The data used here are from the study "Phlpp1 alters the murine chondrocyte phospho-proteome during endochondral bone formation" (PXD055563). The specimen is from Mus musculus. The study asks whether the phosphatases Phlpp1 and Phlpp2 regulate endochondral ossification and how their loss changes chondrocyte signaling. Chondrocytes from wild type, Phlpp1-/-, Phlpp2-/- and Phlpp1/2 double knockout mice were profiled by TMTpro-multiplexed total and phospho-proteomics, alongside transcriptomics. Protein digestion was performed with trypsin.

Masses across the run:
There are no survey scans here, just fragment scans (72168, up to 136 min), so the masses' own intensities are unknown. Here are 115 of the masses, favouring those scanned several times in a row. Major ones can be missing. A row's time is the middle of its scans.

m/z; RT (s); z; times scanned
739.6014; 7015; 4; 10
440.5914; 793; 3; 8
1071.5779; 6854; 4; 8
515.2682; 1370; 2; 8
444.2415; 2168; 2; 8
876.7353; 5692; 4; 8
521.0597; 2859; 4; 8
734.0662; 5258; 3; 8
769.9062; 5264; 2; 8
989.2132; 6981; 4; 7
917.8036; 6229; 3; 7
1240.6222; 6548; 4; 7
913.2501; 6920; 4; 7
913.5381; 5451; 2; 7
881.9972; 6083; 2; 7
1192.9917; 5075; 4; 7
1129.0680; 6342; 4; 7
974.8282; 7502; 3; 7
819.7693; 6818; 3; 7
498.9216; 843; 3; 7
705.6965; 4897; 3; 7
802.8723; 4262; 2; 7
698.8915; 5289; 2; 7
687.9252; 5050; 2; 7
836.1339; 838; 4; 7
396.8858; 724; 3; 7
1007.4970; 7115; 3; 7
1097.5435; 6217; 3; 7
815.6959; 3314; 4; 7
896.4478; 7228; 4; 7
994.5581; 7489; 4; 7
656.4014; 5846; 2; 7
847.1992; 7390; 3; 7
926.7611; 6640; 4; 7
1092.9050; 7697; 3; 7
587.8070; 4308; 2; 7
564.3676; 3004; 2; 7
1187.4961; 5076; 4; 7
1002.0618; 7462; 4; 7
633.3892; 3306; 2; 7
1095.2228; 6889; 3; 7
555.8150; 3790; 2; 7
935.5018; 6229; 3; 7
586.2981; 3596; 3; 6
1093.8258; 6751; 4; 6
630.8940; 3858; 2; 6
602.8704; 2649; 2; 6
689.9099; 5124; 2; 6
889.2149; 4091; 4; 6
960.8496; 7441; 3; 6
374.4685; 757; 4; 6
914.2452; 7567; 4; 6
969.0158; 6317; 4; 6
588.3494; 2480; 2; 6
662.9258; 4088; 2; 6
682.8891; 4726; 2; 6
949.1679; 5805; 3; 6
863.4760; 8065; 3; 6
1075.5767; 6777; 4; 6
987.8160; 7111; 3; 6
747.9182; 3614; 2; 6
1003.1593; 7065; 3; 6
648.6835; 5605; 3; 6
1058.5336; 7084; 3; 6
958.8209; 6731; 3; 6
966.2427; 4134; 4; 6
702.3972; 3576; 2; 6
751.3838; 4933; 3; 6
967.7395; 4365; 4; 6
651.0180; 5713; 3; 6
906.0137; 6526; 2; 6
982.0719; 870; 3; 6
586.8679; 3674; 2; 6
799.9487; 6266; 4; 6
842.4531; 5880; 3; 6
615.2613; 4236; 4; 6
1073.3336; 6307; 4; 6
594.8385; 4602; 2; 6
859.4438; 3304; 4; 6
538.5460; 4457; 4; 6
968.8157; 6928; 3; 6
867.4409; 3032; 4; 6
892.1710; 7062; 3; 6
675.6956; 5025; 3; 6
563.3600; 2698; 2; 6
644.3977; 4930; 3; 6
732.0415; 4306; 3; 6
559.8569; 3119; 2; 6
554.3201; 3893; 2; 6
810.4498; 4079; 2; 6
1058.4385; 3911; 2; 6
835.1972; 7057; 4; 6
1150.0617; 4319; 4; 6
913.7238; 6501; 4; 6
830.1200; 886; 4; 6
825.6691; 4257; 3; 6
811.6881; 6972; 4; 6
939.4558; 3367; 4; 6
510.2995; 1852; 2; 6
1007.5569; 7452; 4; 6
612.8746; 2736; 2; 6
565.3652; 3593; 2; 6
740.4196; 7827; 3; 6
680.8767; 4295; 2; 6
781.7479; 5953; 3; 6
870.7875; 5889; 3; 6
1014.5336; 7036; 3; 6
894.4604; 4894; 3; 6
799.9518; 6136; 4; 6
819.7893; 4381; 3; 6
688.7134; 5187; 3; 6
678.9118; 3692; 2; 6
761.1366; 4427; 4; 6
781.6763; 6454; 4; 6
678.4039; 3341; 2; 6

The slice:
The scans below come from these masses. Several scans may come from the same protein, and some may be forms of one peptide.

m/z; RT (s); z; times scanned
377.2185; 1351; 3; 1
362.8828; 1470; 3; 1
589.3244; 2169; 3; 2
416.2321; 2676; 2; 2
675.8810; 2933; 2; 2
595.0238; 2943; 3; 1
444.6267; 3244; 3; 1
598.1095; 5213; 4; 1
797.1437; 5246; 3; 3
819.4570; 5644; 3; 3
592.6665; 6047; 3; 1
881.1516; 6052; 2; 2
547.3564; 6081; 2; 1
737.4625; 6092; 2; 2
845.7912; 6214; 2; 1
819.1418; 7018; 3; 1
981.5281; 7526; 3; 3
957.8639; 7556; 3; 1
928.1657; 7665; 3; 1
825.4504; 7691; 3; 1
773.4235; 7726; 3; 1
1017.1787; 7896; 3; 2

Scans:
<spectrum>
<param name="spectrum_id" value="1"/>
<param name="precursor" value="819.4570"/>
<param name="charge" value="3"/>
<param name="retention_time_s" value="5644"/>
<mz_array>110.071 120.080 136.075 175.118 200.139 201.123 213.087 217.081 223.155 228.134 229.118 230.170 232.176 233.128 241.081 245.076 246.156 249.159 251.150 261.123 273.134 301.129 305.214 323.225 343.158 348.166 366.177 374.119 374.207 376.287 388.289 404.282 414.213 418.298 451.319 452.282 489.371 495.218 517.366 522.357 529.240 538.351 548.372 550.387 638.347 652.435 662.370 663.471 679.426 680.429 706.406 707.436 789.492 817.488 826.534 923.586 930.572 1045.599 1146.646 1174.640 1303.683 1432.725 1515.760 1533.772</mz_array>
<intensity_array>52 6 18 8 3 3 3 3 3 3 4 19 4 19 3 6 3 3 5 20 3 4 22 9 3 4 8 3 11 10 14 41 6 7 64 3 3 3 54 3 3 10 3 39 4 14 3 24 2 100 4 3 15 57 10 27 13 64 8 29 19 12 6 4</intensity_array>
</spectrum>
Top candidate: [+304.2071]-VIYHLDEEETPYLVK[+304.2071]
Match confidence: very high, 99%
Protein: Segment polarity protein dishevelled homolog DVL-2 (Dvl2, Q60838)
Ions assigned:
110.071 Imm-H
136.075 Imm-Y
201.123 internal LD-28
217.081 internal DE-28
223.155 internal HL-28
229.118 internal LD
233.128 internal PY-28
245.076 internal DE
251.150 internal HL
261.123 internal PY
273.134 internal YH-28
301.129 internal YH
305.214 tag ion
366.177 internal HLD
374.119 internal DEE
374.207 internal PYL
376.287 a1
404.282 b1
414.213 internal IYH
451.319 y1
489.371 a2
495.218 internal HLDE
517.366 b2
529.240 internal YHLD
550.387 y2
652.435 a3
663.471 y3
680.429 b3
789.492 a4
817.488 b4
826.534 y4
923.586 y5
930.572 b5
1045.599 b6
1146.646 a7
1174.640 b7
1303.683 b8
1432.725 b9
1515.760 b10-18
1533.772 b10

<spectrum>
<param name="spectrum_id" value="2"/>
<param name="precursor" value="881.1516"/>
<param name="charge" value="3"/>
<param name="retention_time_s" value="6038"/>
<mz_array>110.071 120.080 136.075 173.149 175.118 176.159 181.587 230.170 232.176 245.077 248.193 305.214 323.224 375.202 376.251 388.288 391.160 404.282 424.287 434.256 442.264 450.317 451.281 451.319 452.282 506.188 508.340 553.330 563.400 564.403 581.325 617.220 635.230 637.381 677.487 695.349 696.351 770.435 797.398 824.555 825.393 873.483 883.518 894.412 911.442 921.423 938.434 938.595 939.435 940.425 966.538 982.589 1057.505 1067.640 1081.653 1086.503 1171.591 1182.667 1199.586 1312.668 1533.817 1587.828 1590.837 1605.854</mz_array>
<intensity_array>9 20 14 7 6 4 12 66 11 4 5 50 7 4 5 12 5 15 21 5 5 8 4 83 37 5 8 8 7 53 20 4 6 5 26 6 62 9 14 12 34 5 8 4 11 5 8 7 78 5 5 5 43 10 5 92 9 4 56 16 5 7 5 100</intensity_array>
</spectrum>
Top candidate: [+304.2071]-VPPN[+0.9840]GLVVYC[+57.0215]GTIVTEEGK[+304.2071]
Match confidence: high, 85%
Protein: Eukaryotic peptide chain release factor subunit 1 (Etf1, Q8BWY3)
Ions assigned:
136.075 Imm-Y
305.214 tag ion
375.202 y4-17^2
404.282 b1
451.319 y1
508.340 y2
637.381 y3
770.435 b5
883.518 b6
966.538 y6
982.589 b7
1081.653 b8

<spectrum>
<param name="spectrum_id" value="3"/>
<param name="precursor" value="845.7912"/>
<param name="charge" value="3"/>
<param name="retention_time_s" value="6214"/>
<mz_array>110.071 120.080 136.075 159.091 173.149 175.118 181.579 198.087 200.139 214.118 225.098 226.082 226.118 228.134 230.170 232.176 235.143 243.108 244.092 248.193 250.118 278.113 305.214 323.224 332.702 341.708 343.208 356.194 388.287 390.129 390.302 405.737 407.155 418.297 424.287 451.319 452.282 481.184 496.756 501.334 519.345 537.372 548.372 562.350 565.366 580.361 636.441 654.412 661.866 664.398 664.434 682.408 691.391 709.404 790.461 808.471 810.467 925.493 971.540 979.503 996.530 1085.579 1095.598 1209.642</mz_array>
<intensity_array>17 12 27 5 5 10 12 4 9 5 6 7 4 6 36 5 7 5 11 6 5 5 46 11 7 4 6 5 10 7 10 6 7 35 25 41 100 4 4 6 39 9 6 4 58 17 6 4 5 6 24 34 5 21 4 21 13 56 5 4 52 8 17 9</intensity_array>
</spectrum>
Top candidate: [+304.2071]-LTYQDAVNLQNYVEEK[+304.2071]
Match confidence: very high, 99%
Protein: E3 ubiquitin-protein ligase UBR5 (Ubr5, Q80TP3)
Ions assigned:
136.075 Imm-Y
200.139 internal NL-28
214.118 internal VN
228.134 internal NL
243.108 internal QN
244.092 internal QD
250.118 internal NY-28
278.113 internal NY
305.214 tag ion
356.194 internal NLQ
390.302 a1
407.155 internal YQD
418.297 b1
451.319 y1
501.334 b2-18
519.345 b2
562.350 y2-18
580.361 y2
654.412 a3
664.398 b3-18
682.408 b3
691.391 y3-18
709.404 y3
790.461 y4-18
808.471 y4
810.467 b4
925.493 b5
971.540 y5
979.503 b6-17
996.530 b6
1085.579 y6
1095.598 b7
1209.642 b8

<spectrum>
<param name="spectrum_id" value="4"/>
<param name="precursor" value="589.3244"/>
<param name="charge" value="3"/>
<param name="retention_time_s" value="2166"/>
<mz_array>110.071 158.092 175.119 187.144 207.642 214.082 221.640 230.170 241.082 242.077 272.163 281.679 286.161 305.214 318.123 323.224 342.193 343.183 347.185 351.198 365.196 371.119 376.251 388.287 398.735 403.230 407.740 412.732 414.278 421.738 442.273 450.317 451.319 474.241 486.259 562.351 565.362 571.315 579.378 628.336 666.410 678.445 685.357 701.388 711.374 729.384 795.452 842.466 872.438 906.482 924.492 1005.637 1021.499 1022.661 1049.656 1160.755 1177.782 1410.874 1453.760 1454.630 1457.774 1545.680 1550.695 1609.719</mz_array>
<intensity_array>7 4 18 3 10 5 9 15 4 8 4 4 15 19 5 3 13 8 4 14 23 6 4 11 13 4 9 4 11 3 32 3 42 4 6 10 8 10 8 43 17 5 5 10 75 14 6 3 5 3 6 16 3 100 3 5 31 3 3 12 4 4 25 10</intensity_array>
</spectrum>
Top candidate: [+304.2071]-HEGTIEESQK[+304.2071]
Match confidence: very high, 99%
Protein: Zinc finger protein 280C (Znf280c, Q6P3Y5)
Ions assigned:
110.071 Imm-H
221.640 b1^2
281.679 y2-17^2
286.161 b2^2
305.214 tag ion
365.196 b4^2
412.732 b5-18^2
414.278 a1
421.738 b5^2
442.273 b1
451.319 y1
486.259 b6^2
562.351 y2-17
571.315 b2
579.378 y2
628.336 b3
666.410 y3
701.388 a4
711.374 b4-18
729.384 b4
795.452 y4
842.466 b5
906.482 y5-18
924.492 y5

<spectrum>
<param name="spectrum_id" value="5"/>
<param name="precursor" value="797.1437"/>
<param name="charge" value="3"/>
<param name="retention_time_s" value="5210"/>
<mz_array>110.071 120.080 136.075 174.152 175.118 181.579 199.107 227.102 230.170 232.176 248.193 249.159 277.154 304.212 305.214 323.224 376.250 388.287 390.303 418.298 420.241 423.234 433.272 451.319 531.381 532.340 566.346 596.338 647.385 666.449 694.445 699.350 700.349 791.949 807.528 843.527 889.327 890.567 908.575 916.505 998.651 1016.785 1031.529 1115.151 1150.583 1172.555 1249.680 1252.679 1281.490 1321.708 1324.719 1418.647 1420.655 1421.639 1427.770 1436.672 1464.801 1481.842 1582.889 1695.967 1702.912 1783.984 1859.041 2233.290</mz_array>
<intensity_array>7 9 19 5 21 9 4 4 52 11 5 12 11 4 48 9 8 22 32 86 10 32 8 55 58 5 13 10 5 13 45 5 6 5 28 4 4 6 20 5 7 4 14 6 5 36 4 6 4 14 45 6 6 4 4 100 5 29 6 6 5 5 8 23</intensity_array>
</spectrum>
Top candidate: [+304.2071]-ILYLTPEQEK[+304.2071]DK[+304.2071]
Match confidence: very high, 99%
Protein: Eukaryotic peptide chain release factor subunit 1 (Etf1, Q8BWY3)
Ions assigned:
136.075 Imm-Y
199.107 internal TP
227.102 internal PE
249.159 internal LY-28
277.154 internal LY
305.214 tag ion
390.303 a1
418.298 b1
451.319 y1
531.381 b2
566.346 y2
666.449 a3
694.445 b3
791.949 y8^2
807.528 b4
890.567 b5-18
908.575 b5
916.505 internal PEQEK[+304.2071]
998.651 y3
1031.529 internal PEQEK[+304.2071]D
1481.842 y7
1582.889 y8
1695.967 y9
1859.041 y10

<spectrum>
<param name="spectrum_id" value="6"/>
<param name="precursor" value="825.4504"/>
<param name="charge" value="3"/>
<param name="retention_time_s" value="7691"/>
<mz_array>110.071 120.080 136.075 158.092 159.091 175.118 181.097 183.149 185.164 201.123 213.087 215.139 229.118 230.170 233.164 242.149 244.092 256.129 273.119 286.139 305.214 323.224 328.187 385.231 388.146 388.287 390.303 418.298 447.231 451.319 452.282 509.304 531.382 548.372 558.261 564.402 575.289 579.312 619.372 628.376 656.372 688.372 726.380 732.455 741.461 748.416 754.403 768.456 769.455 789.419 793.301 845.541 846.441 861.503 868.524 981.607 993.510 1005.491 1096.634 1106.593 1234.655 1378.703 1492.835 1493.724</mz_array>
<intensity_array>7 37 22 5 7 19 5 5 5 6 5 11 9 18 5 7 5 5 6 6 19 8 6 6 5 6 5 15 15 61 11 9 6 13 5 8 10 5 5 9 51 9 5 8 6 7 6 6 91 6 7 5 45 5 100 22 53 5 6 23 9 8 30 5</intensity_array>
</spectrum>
Top candidate: [+304.2071]-FGFIVIDGSGALFGTLQGNTR
Match confidence: very high, 99%
Protein: Eukaryotic peptide chain release factor subunit 1 (Etf1, Q8BWY3)
Ions assigned:
120.080 Imm-F
158.092 y1-17
175.118 y1
201.123 internal ID-28
215.139 internal TL
229.118 internal ID
242.149 internal LQ
273.119 internal GNT
286.139 internal IDG
305.214 tag ion
328.187 internal VID
447.231 y4
452.282 b1
509.304 b2
558.261 y5-17
575.289 y5
628.376 a3
656.372 b3
688.372 y6
741.461 a4
769.455 b4
789.419 y7
846.441 y8
868.524 b5
981.607 b6
993.510 y9
1096.634 b7
1106.593 y10
1234.655 y12
1378.703 y14
1493.724 y15

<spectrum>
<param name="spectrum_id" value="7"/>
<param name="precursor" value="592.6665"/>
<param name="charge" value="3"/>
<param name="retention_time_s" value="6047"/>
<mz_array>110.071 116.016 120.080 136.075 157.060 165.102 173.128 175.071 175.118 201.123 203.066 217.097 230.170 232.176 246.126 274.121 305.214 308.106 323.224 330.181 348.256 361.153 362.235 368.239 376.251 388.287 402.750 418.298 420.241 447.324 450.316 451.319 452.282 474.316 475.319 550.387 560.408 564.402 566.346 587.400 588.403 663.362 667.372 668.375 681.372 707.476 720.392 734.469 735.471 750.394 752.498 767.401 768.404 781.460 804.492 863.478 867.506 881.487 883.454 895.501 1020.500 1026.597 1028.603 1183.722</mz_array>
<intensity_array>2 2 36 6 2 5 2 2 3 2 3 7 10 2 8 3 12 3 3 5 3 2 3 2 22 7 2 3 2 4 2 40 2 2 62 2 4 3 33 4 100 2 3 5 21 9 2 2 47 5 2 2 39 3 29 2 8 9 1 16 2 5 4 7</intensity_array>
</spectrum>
Top candidate: [+304.2071]-AVLFC[+57.0215]LSDDK[+304.2071]
Match confidence: very high, 99%
Protein: Cofilin-2 (Cfl2, P45591)
Ions assigned:
120.080 Imm-F
173.128 internal LS-28
175.071 internal SD-28
201.123 internal LS
203.066 internal SD
246.126 internal C[+57.0215]L-28
274.121 internal C[+57.0215]L
305.214 tag ion
308.106 internal FC[+57.0215]
348.256 a1
361.153 internal C[+57.0215]LS
376.251 b1
447.324 a2
451.319 y1
475.319 b2
560.408 a3
566.346 y2
588.403 b3
663.362 y3-18
681.372 y3
707.476 a4
735.471 b4
750.394 y4-18
768.404 y4
863.478 y5-18
867.506 a5
881.487 y5
895.501 b5

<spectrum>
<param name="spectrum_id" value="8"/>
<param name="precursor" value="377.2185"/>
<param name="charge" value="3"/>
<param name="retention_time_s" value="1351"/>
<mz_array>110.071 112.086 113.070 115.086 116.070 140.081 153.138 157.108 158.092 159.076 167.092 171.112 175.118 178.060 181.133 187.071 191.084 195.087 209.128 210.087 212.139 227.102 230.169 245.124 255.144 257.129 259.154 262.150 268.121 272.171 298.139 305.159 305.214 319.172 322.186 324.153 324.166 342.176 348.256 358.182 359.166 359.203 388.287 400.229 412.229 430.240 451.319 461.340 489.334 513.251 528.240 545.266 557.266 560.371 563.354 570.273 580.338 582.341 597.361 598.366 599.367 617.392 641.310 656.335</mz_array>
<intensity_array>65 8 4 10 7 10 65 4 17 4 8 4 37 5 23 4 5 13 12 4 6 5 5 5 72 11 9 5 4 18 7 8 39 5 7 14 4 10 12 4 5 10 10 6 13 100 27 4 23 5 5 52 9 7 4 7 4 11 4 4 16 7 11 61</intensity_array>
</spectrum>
Top candidate: [+304.2071]-ALAGHGGSR
Match confidence: very high, 99%
Protein: Neurofibromin (Nf1, Q04690)
Ions assigned:
110.071 Imm-H
112.086 Imm-R-17
157.108 y1-18
158.092 y1-17
175.118 y1
245.124 y2-17
257.129 y5^2
262.150 y2
305.214 tag ion
319.172 y3
348.256 a1
358.182 y4-18
359.166 y4-17
461.340 a2
489.334 b2
513.251 y5
560.371 b3
570.273 y6
617.392 b4
641.310 y7

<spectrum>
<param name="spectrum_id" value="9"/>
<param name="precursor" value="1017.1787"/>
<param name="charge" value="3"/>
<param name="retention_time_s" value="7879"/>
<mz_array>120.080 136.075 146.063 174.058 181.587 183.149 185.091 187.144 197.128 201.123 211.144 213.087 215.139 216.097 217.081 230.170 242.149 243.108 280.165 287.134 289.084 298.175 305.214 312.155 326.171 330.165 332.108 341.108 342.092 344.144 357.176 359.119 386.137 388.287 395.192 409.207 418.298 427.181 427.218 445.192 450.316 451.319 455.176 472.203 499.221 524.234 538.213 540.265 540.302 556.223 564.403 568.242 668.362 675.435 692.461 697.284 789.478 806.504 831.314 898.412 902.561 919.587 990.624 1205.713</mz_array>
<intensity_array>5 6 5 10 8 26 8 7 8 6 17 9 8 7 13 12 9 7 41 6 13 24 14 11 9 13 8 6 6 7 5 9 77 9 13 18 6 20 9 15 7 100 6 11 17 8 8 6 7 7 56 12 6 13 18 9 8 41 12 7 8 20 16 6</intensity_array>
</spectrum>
Top candidate: [+42.0106]-MDPLSELQDDLTLDDTSQALNQLK[+304.2071]
Match confidence: high, 90%
Protein: Rho GTPase-activating protein 1 (Arhgap1, Q5FWK3)
Ions assigned:
146.063 a1
174.058 b1
183.149 internal PL-28
185.091 internal DP-28
187.144 internal LT-28
197.128 internal LT-18
201.123 internal LS
211.144 internal PL
213.087 internal DP
215.139 internal LT
216.097 internal SQ
217.081 internal SE
242.149 internal LQ
243.108 internal NQ
280.165 internal PLS-18
287.134 internal SQA
289.084 b2
298.175 internal PLS
305.214 tag ion
312.155 internal LSE-18
326.171 internal DPL
330.165 internal LSE
332.108 internal DDT
344.144 internal DDL
357.176 internal LQD
359.119 internal QDD
386.137 b3
427.218 internal PLSE
445.192 internal DDLT
451.319 y1
472.203 internal LQDD
499.221 b4
540.302 internal PLSEL
564.403 y2
568.242 b5-18
668.362 internal PLSELQ
675.435 y3-17
692.461 y3
697.284 b6-18
789.478 y4-17
806.504 y4
902.561 y5-17
919.587 y5
990.624 y6
1205.713 y8

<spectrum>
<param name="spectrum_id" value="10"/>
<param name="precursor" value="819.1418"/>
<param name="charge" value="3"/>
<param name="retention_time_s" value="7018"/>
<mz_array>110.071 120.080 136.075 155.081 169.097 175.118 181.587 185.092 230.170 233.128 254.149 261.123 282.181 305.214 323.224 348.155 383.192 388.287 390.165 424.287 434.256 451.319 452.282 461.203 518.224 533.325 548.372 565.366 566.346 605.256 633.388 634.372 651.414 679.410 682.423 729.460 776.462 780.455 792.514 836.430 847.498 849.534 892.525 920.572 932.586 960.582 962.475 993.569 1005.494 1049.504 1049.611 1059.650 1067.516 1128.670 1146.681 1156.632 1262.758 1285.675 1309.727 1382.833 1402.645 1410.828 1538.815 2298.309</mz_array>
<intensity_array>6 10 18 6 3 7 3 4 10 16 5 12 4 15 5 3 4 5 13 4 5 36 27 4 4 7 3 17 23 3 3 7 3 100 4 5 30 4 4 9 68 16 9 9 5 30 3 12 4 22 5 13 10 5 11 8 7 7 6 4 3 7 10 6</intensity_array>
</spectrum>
Top candidate: [+304.2071]-FINPAIVSPYEAGILDK[+304.2071]
Match confidence: very high, 99%
Protein: Neurofibromin (Nf1, Q04690)
Ions assigned:
120.080 Imm-F
136.075 Imm-Y
169.097 internal PA
185.092 internal SP
233.128 internal PY-28
261.123 internal PY
282.181 internal PAI
305.214 tag ion
348.155 internal SPY
390.165 internal PYE
424.287 a1
451.319 y1
452.282 b1
461.203 internal PYEA
518.224 internal PYEAG
565.366 b2
566.346 y2
651.414 a3
679.410 b3
776.462 b4
792.514 y4
847.498 b5
849.534 y5
920.572 y6
932.586 a6
960.582 b6
993.569 y16-18^2
1049.611 y7
1059.650 b7
1128.670 b8-18
1146.681 b8
1309.727 y9

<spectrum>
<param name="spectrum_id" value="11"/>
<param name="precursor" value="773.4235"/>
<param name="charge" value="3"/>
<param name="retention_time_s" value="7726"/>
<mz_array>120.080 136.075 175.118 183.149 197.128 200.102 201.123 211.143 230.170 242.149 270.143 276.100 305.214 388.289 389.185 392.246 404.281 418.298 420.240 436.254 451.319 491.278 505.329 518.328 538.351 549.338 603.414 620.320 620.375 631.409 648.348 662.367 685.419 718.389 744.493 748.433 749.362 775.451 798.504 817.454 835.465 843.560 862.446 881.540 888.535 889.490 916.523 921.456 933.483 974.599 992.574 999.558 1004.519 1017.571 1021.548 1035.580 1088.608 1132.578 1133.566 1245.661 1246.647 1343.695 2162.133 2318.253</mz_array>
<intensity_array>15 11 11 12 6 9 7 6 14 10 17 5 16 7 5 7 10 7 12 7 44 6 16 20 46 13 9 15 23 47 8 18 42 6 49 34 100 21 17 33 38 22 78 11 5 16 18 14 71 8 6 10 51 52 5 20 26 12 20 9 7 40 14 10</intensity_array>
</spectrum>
Top candidate: [+304.2071]-DAEELAAQLQM[+15.9949]LFSK[+304.2071]
Match confidence: very high, 99%
Protein: Chitobiosyldiphosphodolichol beta-mannosyltransferase (Alg1, Q921Q3)
Ions assigned:
120.080 Imm-F
305.214 tag ion
389.185 internal LQM[+15.9949]
392.246 a1
420.240 b1
451.319 y1
491.278 b2
538.351 y2
620.320 b3
685.419 y3
749.362 b4
798.504 y4
862.446 b5
881.540 y5-64
933.483 b6
1004.519 b7
1132.578 b8
1245.661 b9
2318.253 precursor

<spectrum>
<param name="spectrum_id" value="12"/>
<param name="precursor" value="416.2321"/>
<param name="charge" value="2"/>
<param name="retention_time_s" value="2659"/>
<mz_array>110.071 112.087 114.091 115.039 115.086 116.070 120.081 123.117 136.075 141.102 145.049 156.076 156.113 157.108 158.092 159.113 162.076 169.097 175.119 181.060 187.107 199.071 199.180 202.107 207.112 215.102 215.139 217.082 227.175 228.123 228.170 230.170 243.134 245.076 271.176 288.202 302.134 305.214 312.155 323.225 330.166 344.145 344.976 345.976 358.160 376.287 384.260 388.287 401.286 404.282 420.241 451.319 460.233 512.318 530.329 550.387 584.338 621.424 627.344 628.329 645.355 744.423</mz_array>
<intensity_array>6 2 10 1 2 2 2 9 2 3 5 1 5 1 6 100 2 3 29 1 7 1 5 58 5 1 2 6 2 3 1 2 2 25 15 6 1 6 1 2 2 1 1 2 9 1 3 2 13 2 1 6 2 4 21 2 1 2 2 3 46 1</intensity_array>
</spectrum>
Top candidate: [+42.0106]-SDSVILR
Match confidence: high, 95%
Protein: Bile salt export pump (Abcb11, Q9QY30) (or a close relative)
Ions assigned:
112.087 Imm-R-17
157.108 y1-18
158.092 y1-17
175.119 y1
217.082 a2
245.076 b2
271.176 y2-17
288.202 y2
302.134 internal DSV
384.260 y3-17
401.286 y3

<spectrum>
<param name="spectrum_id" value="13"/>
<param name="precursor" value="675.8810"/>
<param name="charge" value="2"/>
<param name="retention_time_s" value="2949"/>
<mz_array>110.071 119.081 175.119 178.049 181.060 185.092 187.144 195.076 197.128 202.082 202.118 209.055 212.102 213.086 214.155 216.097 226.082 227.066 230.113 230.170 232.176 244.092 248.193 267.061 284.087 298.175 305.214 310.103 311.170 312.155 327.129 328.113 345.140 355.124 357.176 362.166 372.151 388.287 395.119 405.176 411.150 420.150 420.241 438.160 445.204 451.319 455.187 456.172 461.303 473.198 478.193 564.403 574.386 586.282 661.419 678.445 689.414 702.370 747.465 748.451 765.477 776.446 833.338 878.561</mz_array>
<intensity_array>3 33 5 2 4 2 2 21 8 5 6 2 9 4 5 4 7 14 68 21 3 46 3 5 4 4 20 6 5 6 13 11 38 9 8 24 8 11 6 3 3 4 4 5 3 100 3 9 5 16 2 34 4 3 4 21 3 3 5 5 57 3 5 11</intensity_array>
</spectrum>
Top candidate: TQDQISNIK[+304.2071]
Match confidence: very high, 99%
Protein: LIM and SH3 domain protein 1 (Lasp1, Q61792)
Ions assigned:
202.082 internal SN
202.118 a2
212.102 b2-18
213.086 b2-17
216.097 internal QD-28
230.113 b2
244.092 internal QD
305.214 tag ion
327.129 b3-18
328.113 b3-17
345.140 b3
357.176 internal DQI
372.151 internal QDQ
445.204 a4
451.319 y1
455.187 b4-18
456.172 b4-17
473.198 b4
564.403 y2
586.282 b5
661.419 y3-17
678.445 y3
747.465 y4-18
748.451 y4-17
765.477 y4
878.561 y5

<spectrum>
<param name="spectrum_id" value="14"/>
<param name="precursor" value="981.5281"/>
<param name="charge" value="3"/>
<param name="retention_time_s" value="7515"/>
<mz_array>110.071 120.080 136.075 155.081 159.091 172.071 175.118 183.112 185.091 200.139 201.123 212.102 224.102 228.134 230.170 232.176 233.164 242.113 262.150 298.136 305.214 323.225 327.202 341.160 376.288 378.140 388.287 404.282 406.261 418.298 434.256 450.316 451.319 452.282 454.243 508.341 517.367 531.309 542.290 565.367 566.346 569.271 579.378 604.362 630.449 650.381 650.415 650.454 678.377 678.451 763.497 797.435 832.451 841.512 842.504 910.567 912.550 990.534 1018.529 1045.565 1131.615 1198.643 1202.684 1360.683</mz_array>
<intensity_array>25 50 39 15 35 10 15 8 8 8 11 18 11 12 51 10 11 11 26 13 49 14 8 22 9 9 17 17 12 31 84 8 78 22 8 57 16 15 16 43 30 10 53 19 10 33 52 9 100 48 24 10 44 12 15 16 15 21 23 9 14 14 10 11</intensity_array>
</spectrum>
Top candidate: [+304.2071]-EPFPGWIDNFNGPSGLFIAAGK[+304.2071]
Match confidence: very high, 99%
Protein: Fatty acyl-CoA reductase 1 (Far1, Q922J9)
Ions assigned:
120.080 Imm-F
155.081 internal PG
159.091 Imm-W
172.071 internal NG
185.091 internal PS
224.102 internal GPS-18
242.113 internal GPS
305.214 tag ion
341.160 internal PGW
406.261 a1
434.256 b1
451.319 y1
454.243 internal PGWI
508.341 y2
531.309 b2
569.271 internal PGWID
579.378 y3
650.381 a3
650.415 y4
678.377 b3
763.497 y5
832.451 b5
910.567 y6
990.534 a6
1018.529 b6
1131.615 b7
1360.683 b9

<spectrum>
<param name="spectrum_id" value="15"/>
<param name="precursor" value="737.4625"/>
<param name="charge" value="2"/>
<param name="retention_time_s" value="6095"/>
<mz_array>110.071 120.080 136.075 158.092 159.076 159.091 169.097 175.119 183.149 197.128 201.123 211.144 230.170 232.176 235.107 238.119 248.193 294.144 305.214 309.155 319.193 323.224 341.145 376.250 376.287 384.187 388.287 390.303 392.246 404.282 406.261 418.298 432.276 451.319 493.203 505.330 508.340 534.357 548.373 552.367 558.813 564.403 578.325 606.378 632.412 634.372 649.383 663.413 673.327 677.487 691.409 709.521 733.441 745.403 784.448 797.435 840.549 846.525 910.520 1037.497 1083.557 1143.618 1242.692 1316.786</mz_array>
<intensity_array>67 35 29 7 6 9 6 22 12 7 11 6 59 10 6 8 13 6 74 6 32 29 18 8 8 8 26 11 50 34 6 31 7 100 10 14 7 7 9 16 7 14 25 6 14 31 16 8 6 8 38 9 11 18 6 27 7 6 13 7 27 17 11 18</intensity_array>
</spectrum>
Top candidate: [+304.2071]-SLEYLLK[+304.2071]
Match confidence: very high, 99%
Protein: Monocyte differentiation antigen CD14 (Cd14, P10810)
Ions assigned:
136.075 Imm-Y
305.214 tag ion
392.246 b1
451.319 y1
505.330 b2
564.403 y2
606.378 a3
634.372 b3
677.487 y3
797.435 b4
840.549 y4
910.520 b5

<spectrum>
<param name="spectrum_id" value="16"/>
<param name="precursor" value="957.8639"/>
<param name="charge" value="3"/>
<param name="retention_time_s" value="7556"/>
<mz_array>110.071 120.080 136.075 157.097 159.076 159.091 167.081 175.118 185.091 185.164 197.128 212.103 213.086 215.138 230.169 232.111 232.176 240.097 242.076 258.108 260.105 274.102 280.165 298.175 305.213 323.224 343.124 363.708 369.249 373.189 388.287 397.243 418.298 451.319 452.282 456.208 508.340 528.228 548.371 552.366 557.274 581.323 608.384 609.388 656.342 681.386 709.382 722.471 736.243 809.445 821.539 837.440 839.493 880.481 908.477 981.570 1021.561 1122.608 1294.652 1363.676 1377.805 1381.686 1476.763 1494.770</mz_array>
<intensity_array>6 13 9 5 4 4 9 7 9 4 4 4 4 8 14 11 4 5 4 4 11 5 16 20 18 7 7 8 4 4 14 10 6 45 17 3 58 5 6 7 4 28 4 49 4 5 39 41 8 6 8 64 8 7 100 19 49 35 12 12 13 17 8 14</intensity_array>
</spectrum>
Top candidate: [+304.2071]-FEQQALTGDSLPSLVC[+57.0215]VITGK[+304.2071]
Match confidence: very high, 99%
Protein: Chitobiosyldiphosphodolichol beta-mannosyltransferase (Alg1, Q921Q3)
Ions assigned:
120.080 Imm-F
157.097 internal PS-28
159.076 internal TG
167.081 internal PS-18
185.091 internal PS
197.128 internal LT-18
215.138 internal LT
232.111 internal VC[+57.0215]-28
240.097 internal EQ-18
258.108 internal EQ
260.105 internal VC[+57.0215]
274.102 internal TGD
280.165 internal SLP-18
298.175 internal SLP
305.213 tag ion
373.189 internal LVC[+57.0215]
397.243 internal PSLV
451.319 y1
452.282 b1
508.340 y2
557.274 internal PSLVC[+57.0215]
581.323 b2
609.388 y3
656.342 internal PSLVC[+57.0215]V
681.386 a3
709.382 b3
722.471 y4
809.445 a4
821.539 y5
837.440 b4
880.481 a5
908.477 b5
981.570 y6
1021.561 b6
1122.608 b7
1294.652 b9
1363.676 b10-18
1377.805 y10
1381.686 b10
1476.763 b11-18
1494.770 b11

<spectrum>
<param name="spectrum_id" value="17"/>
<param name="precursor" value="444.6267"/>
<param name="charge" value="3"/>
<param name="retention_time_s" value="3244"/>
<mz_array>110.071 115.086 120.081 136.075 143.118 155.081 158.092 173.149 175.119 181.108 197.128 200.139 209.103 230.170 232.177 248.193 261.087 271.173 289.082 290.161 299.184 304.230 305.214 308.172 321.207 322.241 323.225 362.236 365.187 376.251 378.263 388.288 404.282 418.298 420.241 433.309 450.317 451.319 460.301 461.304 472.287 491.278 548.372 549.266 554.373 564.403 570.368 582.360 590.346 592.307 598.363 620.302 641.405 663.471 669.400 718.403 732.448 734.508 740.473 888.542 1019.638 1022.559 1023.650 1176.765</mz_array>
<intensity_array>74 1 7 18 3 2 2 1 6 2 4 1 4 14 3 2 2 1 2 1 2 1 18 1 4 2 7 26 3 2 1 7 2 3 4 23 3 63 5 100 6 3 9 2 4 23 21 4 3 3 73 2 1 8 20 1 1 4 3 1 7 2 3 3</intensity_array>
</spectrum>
Top candidate: [+304.2071]-GVHAVLK[+304.2071]
Match confidence: very high, 99%
Protein: E3 ubiquitin-protein ligase UBR5 (Ubr5, Q80TP3)
Ions assigned:
110.071 Imm-H
181.108 internal HA-28
209.103 internal HA
305.214 tag ion
308.172 internal VHA
362.236 b1
433.309 a2
451.319 y1
461.304 b2
564.403 y2
570.368 a3
598.363 b3
641.405 a4
663.471 y3
669.400 b4
734.508 y4

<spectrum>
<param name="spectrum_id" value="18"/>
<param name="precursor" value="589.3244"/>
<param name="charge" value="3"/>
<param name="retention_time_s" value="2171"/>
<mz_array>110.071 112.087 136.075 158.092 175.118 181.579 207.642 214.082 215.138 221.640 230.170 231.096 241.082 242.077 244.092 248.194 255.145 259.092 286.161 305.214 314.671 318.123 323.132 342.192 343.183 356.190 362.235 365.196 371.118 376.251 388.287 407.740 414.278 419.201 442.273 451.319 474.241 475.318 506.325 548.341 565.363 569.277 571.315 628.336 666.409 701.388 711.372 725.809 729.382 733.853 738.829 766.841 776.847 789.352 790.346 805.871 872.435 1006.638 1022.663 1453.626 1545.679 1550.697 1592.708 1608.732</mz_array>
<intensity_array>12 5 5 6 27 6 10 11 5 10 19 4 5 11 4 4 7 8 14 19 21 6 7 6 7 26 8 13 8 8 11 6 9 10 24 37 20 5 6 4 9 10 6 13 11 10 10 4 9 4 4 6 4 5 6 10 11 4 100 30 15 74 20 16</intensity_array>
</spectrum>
Same precursor as scan 4 and at about the same time. Recurring here: scan 4's b1^2, b2, b2^2, b3, b4, b4^2, y1 and y3.
Top candidate: [+304.2071]-HEGTIEESQK[+304.2071]
Match confidence: very high, 98%
Protein: Zinc finger protein 280C (Znf280c, Q6P3Y5)
Ions assigned:
110.071 Imm-H
221.640 b1^2
286.161 b2^2
305.214 tag ion
314.671 b3^2
356.190 b4-18^2
365.196 b4^2
414.278 a1
442.273 b1
451.319 y1
571.315 b2
628.336 b3
666.409 y3
701.388 a4
711.372 b4-18
729.382 b4

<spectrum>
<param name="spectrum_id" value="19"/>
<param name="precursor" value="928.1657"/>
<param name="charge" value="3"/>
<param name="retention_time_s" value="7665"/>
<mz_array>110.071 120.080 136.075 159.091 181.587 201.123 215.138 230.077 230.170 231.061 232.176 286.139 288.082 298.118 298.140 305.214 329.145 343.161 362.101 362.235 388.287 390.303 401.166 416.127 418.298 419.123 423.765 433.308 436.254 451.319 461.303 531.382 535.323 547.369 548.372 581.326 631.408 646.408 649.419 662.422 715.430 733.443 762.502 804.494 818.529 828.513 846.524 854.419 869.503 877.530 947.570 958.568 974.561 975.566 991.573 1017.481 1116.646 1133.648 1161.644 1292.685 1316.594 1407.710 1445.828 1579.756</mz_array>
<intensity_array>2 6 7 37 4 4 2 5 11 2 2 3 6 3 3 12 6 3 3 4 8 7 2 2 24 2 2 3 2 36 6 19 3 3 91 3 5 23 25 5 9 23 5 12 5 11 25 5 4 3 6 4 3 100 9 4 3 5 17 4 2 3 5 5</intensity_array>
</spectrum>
Top candidate: [+304.2071]-LIDSLEWMDDGLVNDITPK[+304.2071]
Match confidence: very high, 99%
Protein: Fatty acyl-CoA reductase 1 (Far1, Q922J9)
Ions assigned:
159.091 Imm-W
201.123 internal SL
215.138 internal IT
230.077 internal ND
231.061 internal DD
286.139 internal DGL
288.082 internal DDG
305.214 tag ion
329.145 internal VND
343.161 internal NDI
362.101 internal MDD
390.303 a1
401.166 internal DDGL
418.298 b1
419.123 internal MDDG
433.308 y1-18
451.319 y1
531.382 b2
548.372 y2
631.408 y3-18
646.408 b3
649.419 y3
715.430 b4-18
733.443 b4
762.502 y4
818.529 a5
828.513 b5-18
846.524 b5
877.530 y5
947.570 a6
975.566 b6
991.573 y6
1133.648 a7
1161.644 b7
1292.685 b8
1407.710 b9
1579.756 b11

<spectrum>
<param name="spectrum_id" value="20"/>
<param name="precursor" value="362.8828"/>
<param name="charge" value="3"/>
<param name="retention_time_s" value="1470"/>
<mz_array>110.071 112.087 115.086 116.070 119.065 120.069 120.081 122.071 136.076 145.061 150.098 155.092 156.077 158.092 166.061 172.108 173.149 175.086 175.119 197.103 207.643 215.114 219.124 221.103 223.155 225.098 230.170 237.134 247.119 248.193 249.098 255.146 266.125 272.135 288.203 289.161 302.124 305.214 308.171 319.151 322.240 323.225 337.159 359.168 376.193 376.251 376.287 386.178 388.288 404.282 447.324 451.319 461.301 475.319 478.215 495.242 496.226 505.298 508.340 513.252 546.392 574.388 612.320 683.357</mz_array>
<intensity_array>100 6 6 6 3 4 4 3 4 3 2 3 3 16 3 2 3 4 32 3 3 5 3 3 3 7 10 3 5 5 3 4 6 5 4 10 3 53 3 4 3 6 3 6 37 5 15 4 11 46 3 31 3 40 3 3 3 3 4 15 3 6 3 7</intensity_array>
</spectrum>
Top candidate: [+304.2071]-VAVHSGGR
Match confidence: very high, 99%
Protein: E3 ubiquitin-protein ligase HERC2 (Herc2, Q4U2R1)
Ions assigned:
110.071 Imm-H
112.087 Imm-R-17
145.061 internal SG
158.092 y1-17
175.119 y1
197.103 internal HS-28
215.114 y2-17
225.098 internal HS
237.134 internal VH
272.135 y3-17
289.161 y3
305.214 tag ion
308.171 internal AVH
359.168 y4-17
376.193 y4
376.287 a1
404.282 b1
447.324 a2
475.319 b2
495.242 y5-18
496.226 y5-17
513.252 y5
546.392 a3
574.388 b3
612.320 y6
683.357 y7

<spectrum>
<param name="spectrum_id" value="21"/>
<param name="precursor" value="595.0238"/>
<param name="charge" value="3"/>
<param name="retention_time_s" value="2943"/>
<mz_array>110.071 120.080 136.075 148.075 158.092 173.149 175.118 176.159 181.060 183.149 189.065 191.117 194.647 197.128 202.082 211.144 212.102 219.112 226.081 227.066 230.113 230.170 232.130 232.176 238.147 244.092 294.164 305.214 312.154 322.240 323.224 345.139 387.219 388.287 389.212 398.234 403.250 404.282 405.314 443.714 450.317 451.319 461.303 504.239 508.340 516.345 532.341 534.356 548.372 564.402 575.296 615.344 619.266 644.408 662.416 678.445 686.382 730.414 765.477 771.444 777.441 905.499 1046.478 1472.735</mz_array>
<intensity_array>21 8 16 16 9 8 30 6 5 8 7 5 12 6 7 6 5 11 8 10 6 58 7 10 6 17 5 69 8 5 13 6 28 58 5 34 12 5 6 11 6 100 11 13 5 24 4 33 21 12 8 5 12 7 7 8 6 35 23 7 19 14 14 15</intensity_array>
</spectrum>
Relative to scan 13, this peptide measures about 432.30 Da heavier. The peaks in common include scan 13's y1, y2, y3 and y4. Shifted by that mass: that scan's b2 to 662.416 (b3 here), b3 to 777.441 (b4 here), b4 to 905.499 (b5 here).
Top candidate: K[+304.2071]TQDQISNIK[+304.2071]
Match confidence: very high, 98%
Protein: LIM and SH3 domain protein 1 (Lasp1, Q61792)
Ions assigned:
305.214 tag ion
345.139 internal TQD
405.314 a1
451.319 y1
516.345 b2-18
534.356 b2
564.402 y2
644.408 b3-18
662.416 b3
678.445 y3
765.477 y4
777.441 b4
905.499 b5

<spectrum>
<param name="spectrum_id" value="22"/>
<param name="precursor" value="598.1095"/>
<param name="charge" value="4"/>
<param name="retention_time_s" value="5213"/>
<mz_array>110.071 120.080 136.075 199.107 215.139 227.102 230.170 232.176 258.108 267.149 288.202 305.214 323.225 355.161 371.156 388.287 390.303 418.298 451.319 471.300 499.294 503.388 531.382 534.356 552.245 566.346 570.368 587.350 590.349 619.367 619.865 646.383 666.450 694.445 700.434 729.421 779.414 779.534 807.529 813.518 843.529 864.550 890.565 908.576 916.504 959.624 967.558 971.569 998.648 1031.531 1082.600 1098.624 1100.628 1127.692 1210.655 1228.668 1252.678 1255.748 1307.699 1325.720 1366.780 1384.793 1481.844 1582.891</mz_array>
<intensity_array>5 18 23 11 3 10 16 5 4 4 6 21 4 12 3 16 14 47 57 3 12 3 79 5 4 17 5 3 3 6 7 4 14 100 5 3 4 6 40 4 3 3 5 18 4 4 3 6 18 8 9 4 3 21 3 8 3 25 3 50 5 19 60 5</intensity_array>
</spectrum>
Same neutral mass as scan 5, in a different charge state and at about the same time. Shared peaks include scan 5's b3, b4, b5, y1, y2, y3, y7 and y8.
Top candidate: [+304.2071]-ILYLTPEQEK[+304.2071]DK[+304.2071]
Match confidence: very high, 99%
Protein: Eukaryotic peptide chain release factor subunit 1 (Etf1, Q8BWY3)
Ions assigned:
136.075 Imm-Y
199.107 internal TP
215.139 internal LT
227.102 internal PE
258.108 internal EQ
305.214 tag ion
355.161 internal PEQ
390.303 a1
418.298 b1
451.319 y1
503.388 a2
531.382 b2
566.346 y2
619.367 y5-18^2
619.865 y5-17^2
666.450 a3
694.445 b3
779.534 a4
807.529 b4
890.565 b5-18
908.576 b5
916.504 internal PEQEK[+304.2071]
998.648 y3
1031.531 internal PEQEK[+304.2071]D
1127.692 y4
1255.748 y5
1366.780 y6-18
1384.793 y6
1481.844 y7
1582.891 y8

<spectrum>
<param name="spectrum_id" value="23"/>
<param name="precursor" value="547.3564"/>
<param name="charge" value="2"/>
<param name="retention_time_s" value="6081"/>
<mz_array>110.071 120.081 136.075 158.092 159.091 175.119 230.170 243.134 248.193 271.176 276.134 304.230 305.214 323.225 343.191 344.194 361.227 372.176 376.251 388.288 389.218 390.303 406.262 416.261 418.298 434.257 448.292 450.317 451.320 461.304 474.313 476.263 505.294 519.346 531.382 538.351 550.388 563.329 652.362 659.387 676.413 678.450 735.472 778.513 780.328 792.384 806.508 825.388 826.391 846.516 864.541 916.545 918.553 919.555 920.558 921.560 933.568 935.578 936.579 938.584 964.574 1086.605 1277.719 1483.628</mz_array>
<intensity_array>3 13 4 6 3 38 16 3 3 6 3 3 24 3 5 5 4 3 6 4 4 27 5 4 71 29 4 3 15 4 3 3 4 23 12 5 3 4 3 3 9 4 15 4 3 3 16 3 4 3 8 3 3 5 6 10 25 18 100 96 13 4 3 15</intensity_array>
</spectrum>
Top candidate: [+304.2071]-ILFGALR
Match confidence: very high, 99%
Protein: Monocyte differentiation antigen CD14 (Cd14, P10810)
Ions assigned:
120.081 Imm-F
158.092 y1-17
175.119 y1
271.176 y2-17
276.134 internal FGA
305.214 tag ion
389.218 internal LFGA
390.303 a1
416.261 y4
418.298 b1
531.382 b2
538.351 precursor-18^2
563.329 y5
659.387 y6-17
676.413 y6
678.450 b3
735.472 b4
778.513 a5
806.508 b5

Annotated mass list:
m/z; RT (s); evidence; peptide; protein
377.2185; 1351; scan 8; [+304.2071]-ALAGHGGSR; Nf1
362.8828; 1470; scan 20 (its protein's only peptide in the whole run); [+304.2071]-VAVHSGGR; Herc2 (rests on one peptide)
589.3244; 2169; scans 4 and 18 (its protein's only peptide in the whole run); [+304.2071]-HEGTIEESQK[+304.2071]; Znf280c (rests on one peptide)
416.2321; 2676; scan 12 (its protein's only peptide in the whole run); [+42.0106]-SDSVILR; Abcb11 (or a close relative) (rests on one peptide)
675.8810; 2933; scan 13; TQDQISNIK[+304.2071]; Lasp1
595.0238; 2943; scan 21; K[+304.2071]TQDQISNIK[+304.2071]; Lasp1
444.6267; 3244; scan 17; [+304.2071]-GVHAVLK[+304.2071]; Ubr5
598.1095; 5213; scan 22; [+304.2071]-ILYLTPEQEK[+304.2071]DK[+304.2071]; Etf1
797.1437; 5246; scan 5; [+304.2071]-ILYLTPEQEK[+304.2071]DK[+304.2071]; Etf1
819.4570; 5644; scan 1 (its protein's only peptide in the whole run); [+304.2071]-VIYHLDEEETPYLVK[+304.2071]; Dvl2 (rests on one peptide)
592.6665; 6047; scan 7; [+304.2071]-AVLFC[+57.0215]LSDDK[+304.2071]; Cfl2
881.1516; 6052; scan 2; [+304.2071]-VPPN[+0.9840]GLVVYC[+57.0215]GTIVTEEGK[+304.2071]; Etf1
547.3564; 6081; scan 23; [+304.2071]-ILFGALR; Cd14
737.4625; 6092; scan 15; [+304.2071]-SLEYLLK[+304.2071]; Cd14
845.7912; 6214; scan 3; [+304.2071]-LTYQDAVNLQNYVEEK[+304.2071]; Ubr5
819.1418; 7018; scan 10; [+304.2071]-FINPAIVSPYEAGILDK[+304.2071]; Nf1
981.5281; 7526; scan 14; [+304.2071]-EPFPGWIDNFNGPSGLFIAAGK[+304.2071]; Far1
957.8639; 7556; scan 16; [+304.2071]-FEQQALTGDSLPSLVC[+57.0215]VITGK[+304.2071]; Alg1
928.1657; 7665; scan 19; [+304.2071]-LIDSLEWMDDGLVNDITPK[+304.2071]; Far1
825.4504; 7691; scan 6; [+304.2071]-FGFIVIDGSGALFGTLQGNTR; Etf1
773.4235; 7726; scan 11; [+304.2071]-DAEELAAQLQM[+15.9949]LFSK[+304.2071]; Alg1
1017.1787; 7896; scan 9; [+42.0106]-MDPLSELQDDLTLDDTSQALNQLK[+304.2071]; Arhgap1

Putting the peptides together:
- Scans 2, 5, 6 and 22: 3 peptides of Eukaryotic peptide chain release factor subunit 1 (Etf1, Q8BWY3). These scans cover residues 88-106, 146-166 and 343-354 of its 437 residues.
- Scans 3 and 17: 2 peptides of E3 ubiquitin-protein ligase UBR5 (Ubr5, Q80TP3). These scans cover residues 749-755 and 1813-1828 of its 2792 residues.
- Scans 8 and 10: 2 peptides of Neurofibromin (Nf1, Q04690). These scans cover residues 306-314 and 1415-1431 of its 2841 residues.
- Scans 11 and 16: 2 peptides of Chitobiosyldiphosphodolichol beta-mannosyltransferase (Alg1, Q921Q3). These scans cover residues 302-322 and 412-426 of its 482 residues.
- Scans 13 and 21: 2 peptides of LIM and SH3 domain protein 1 (Lasp1, Q61792). These scans cover residues 112-121 of its 263 residues.
- Scans 14 and 19: 2 peptides of Fatty acyl-CoA reductase 1 (Far1, Q922J9). These scans cover residues 177-195 and 238-259 of its 515 residues.
- Scans 15 and 23: 2 peptides of Monocyte differentiation antigen CD14 (Cd14, P10810). These scans cover residues 61-67 and 101-107 of its 366 residues.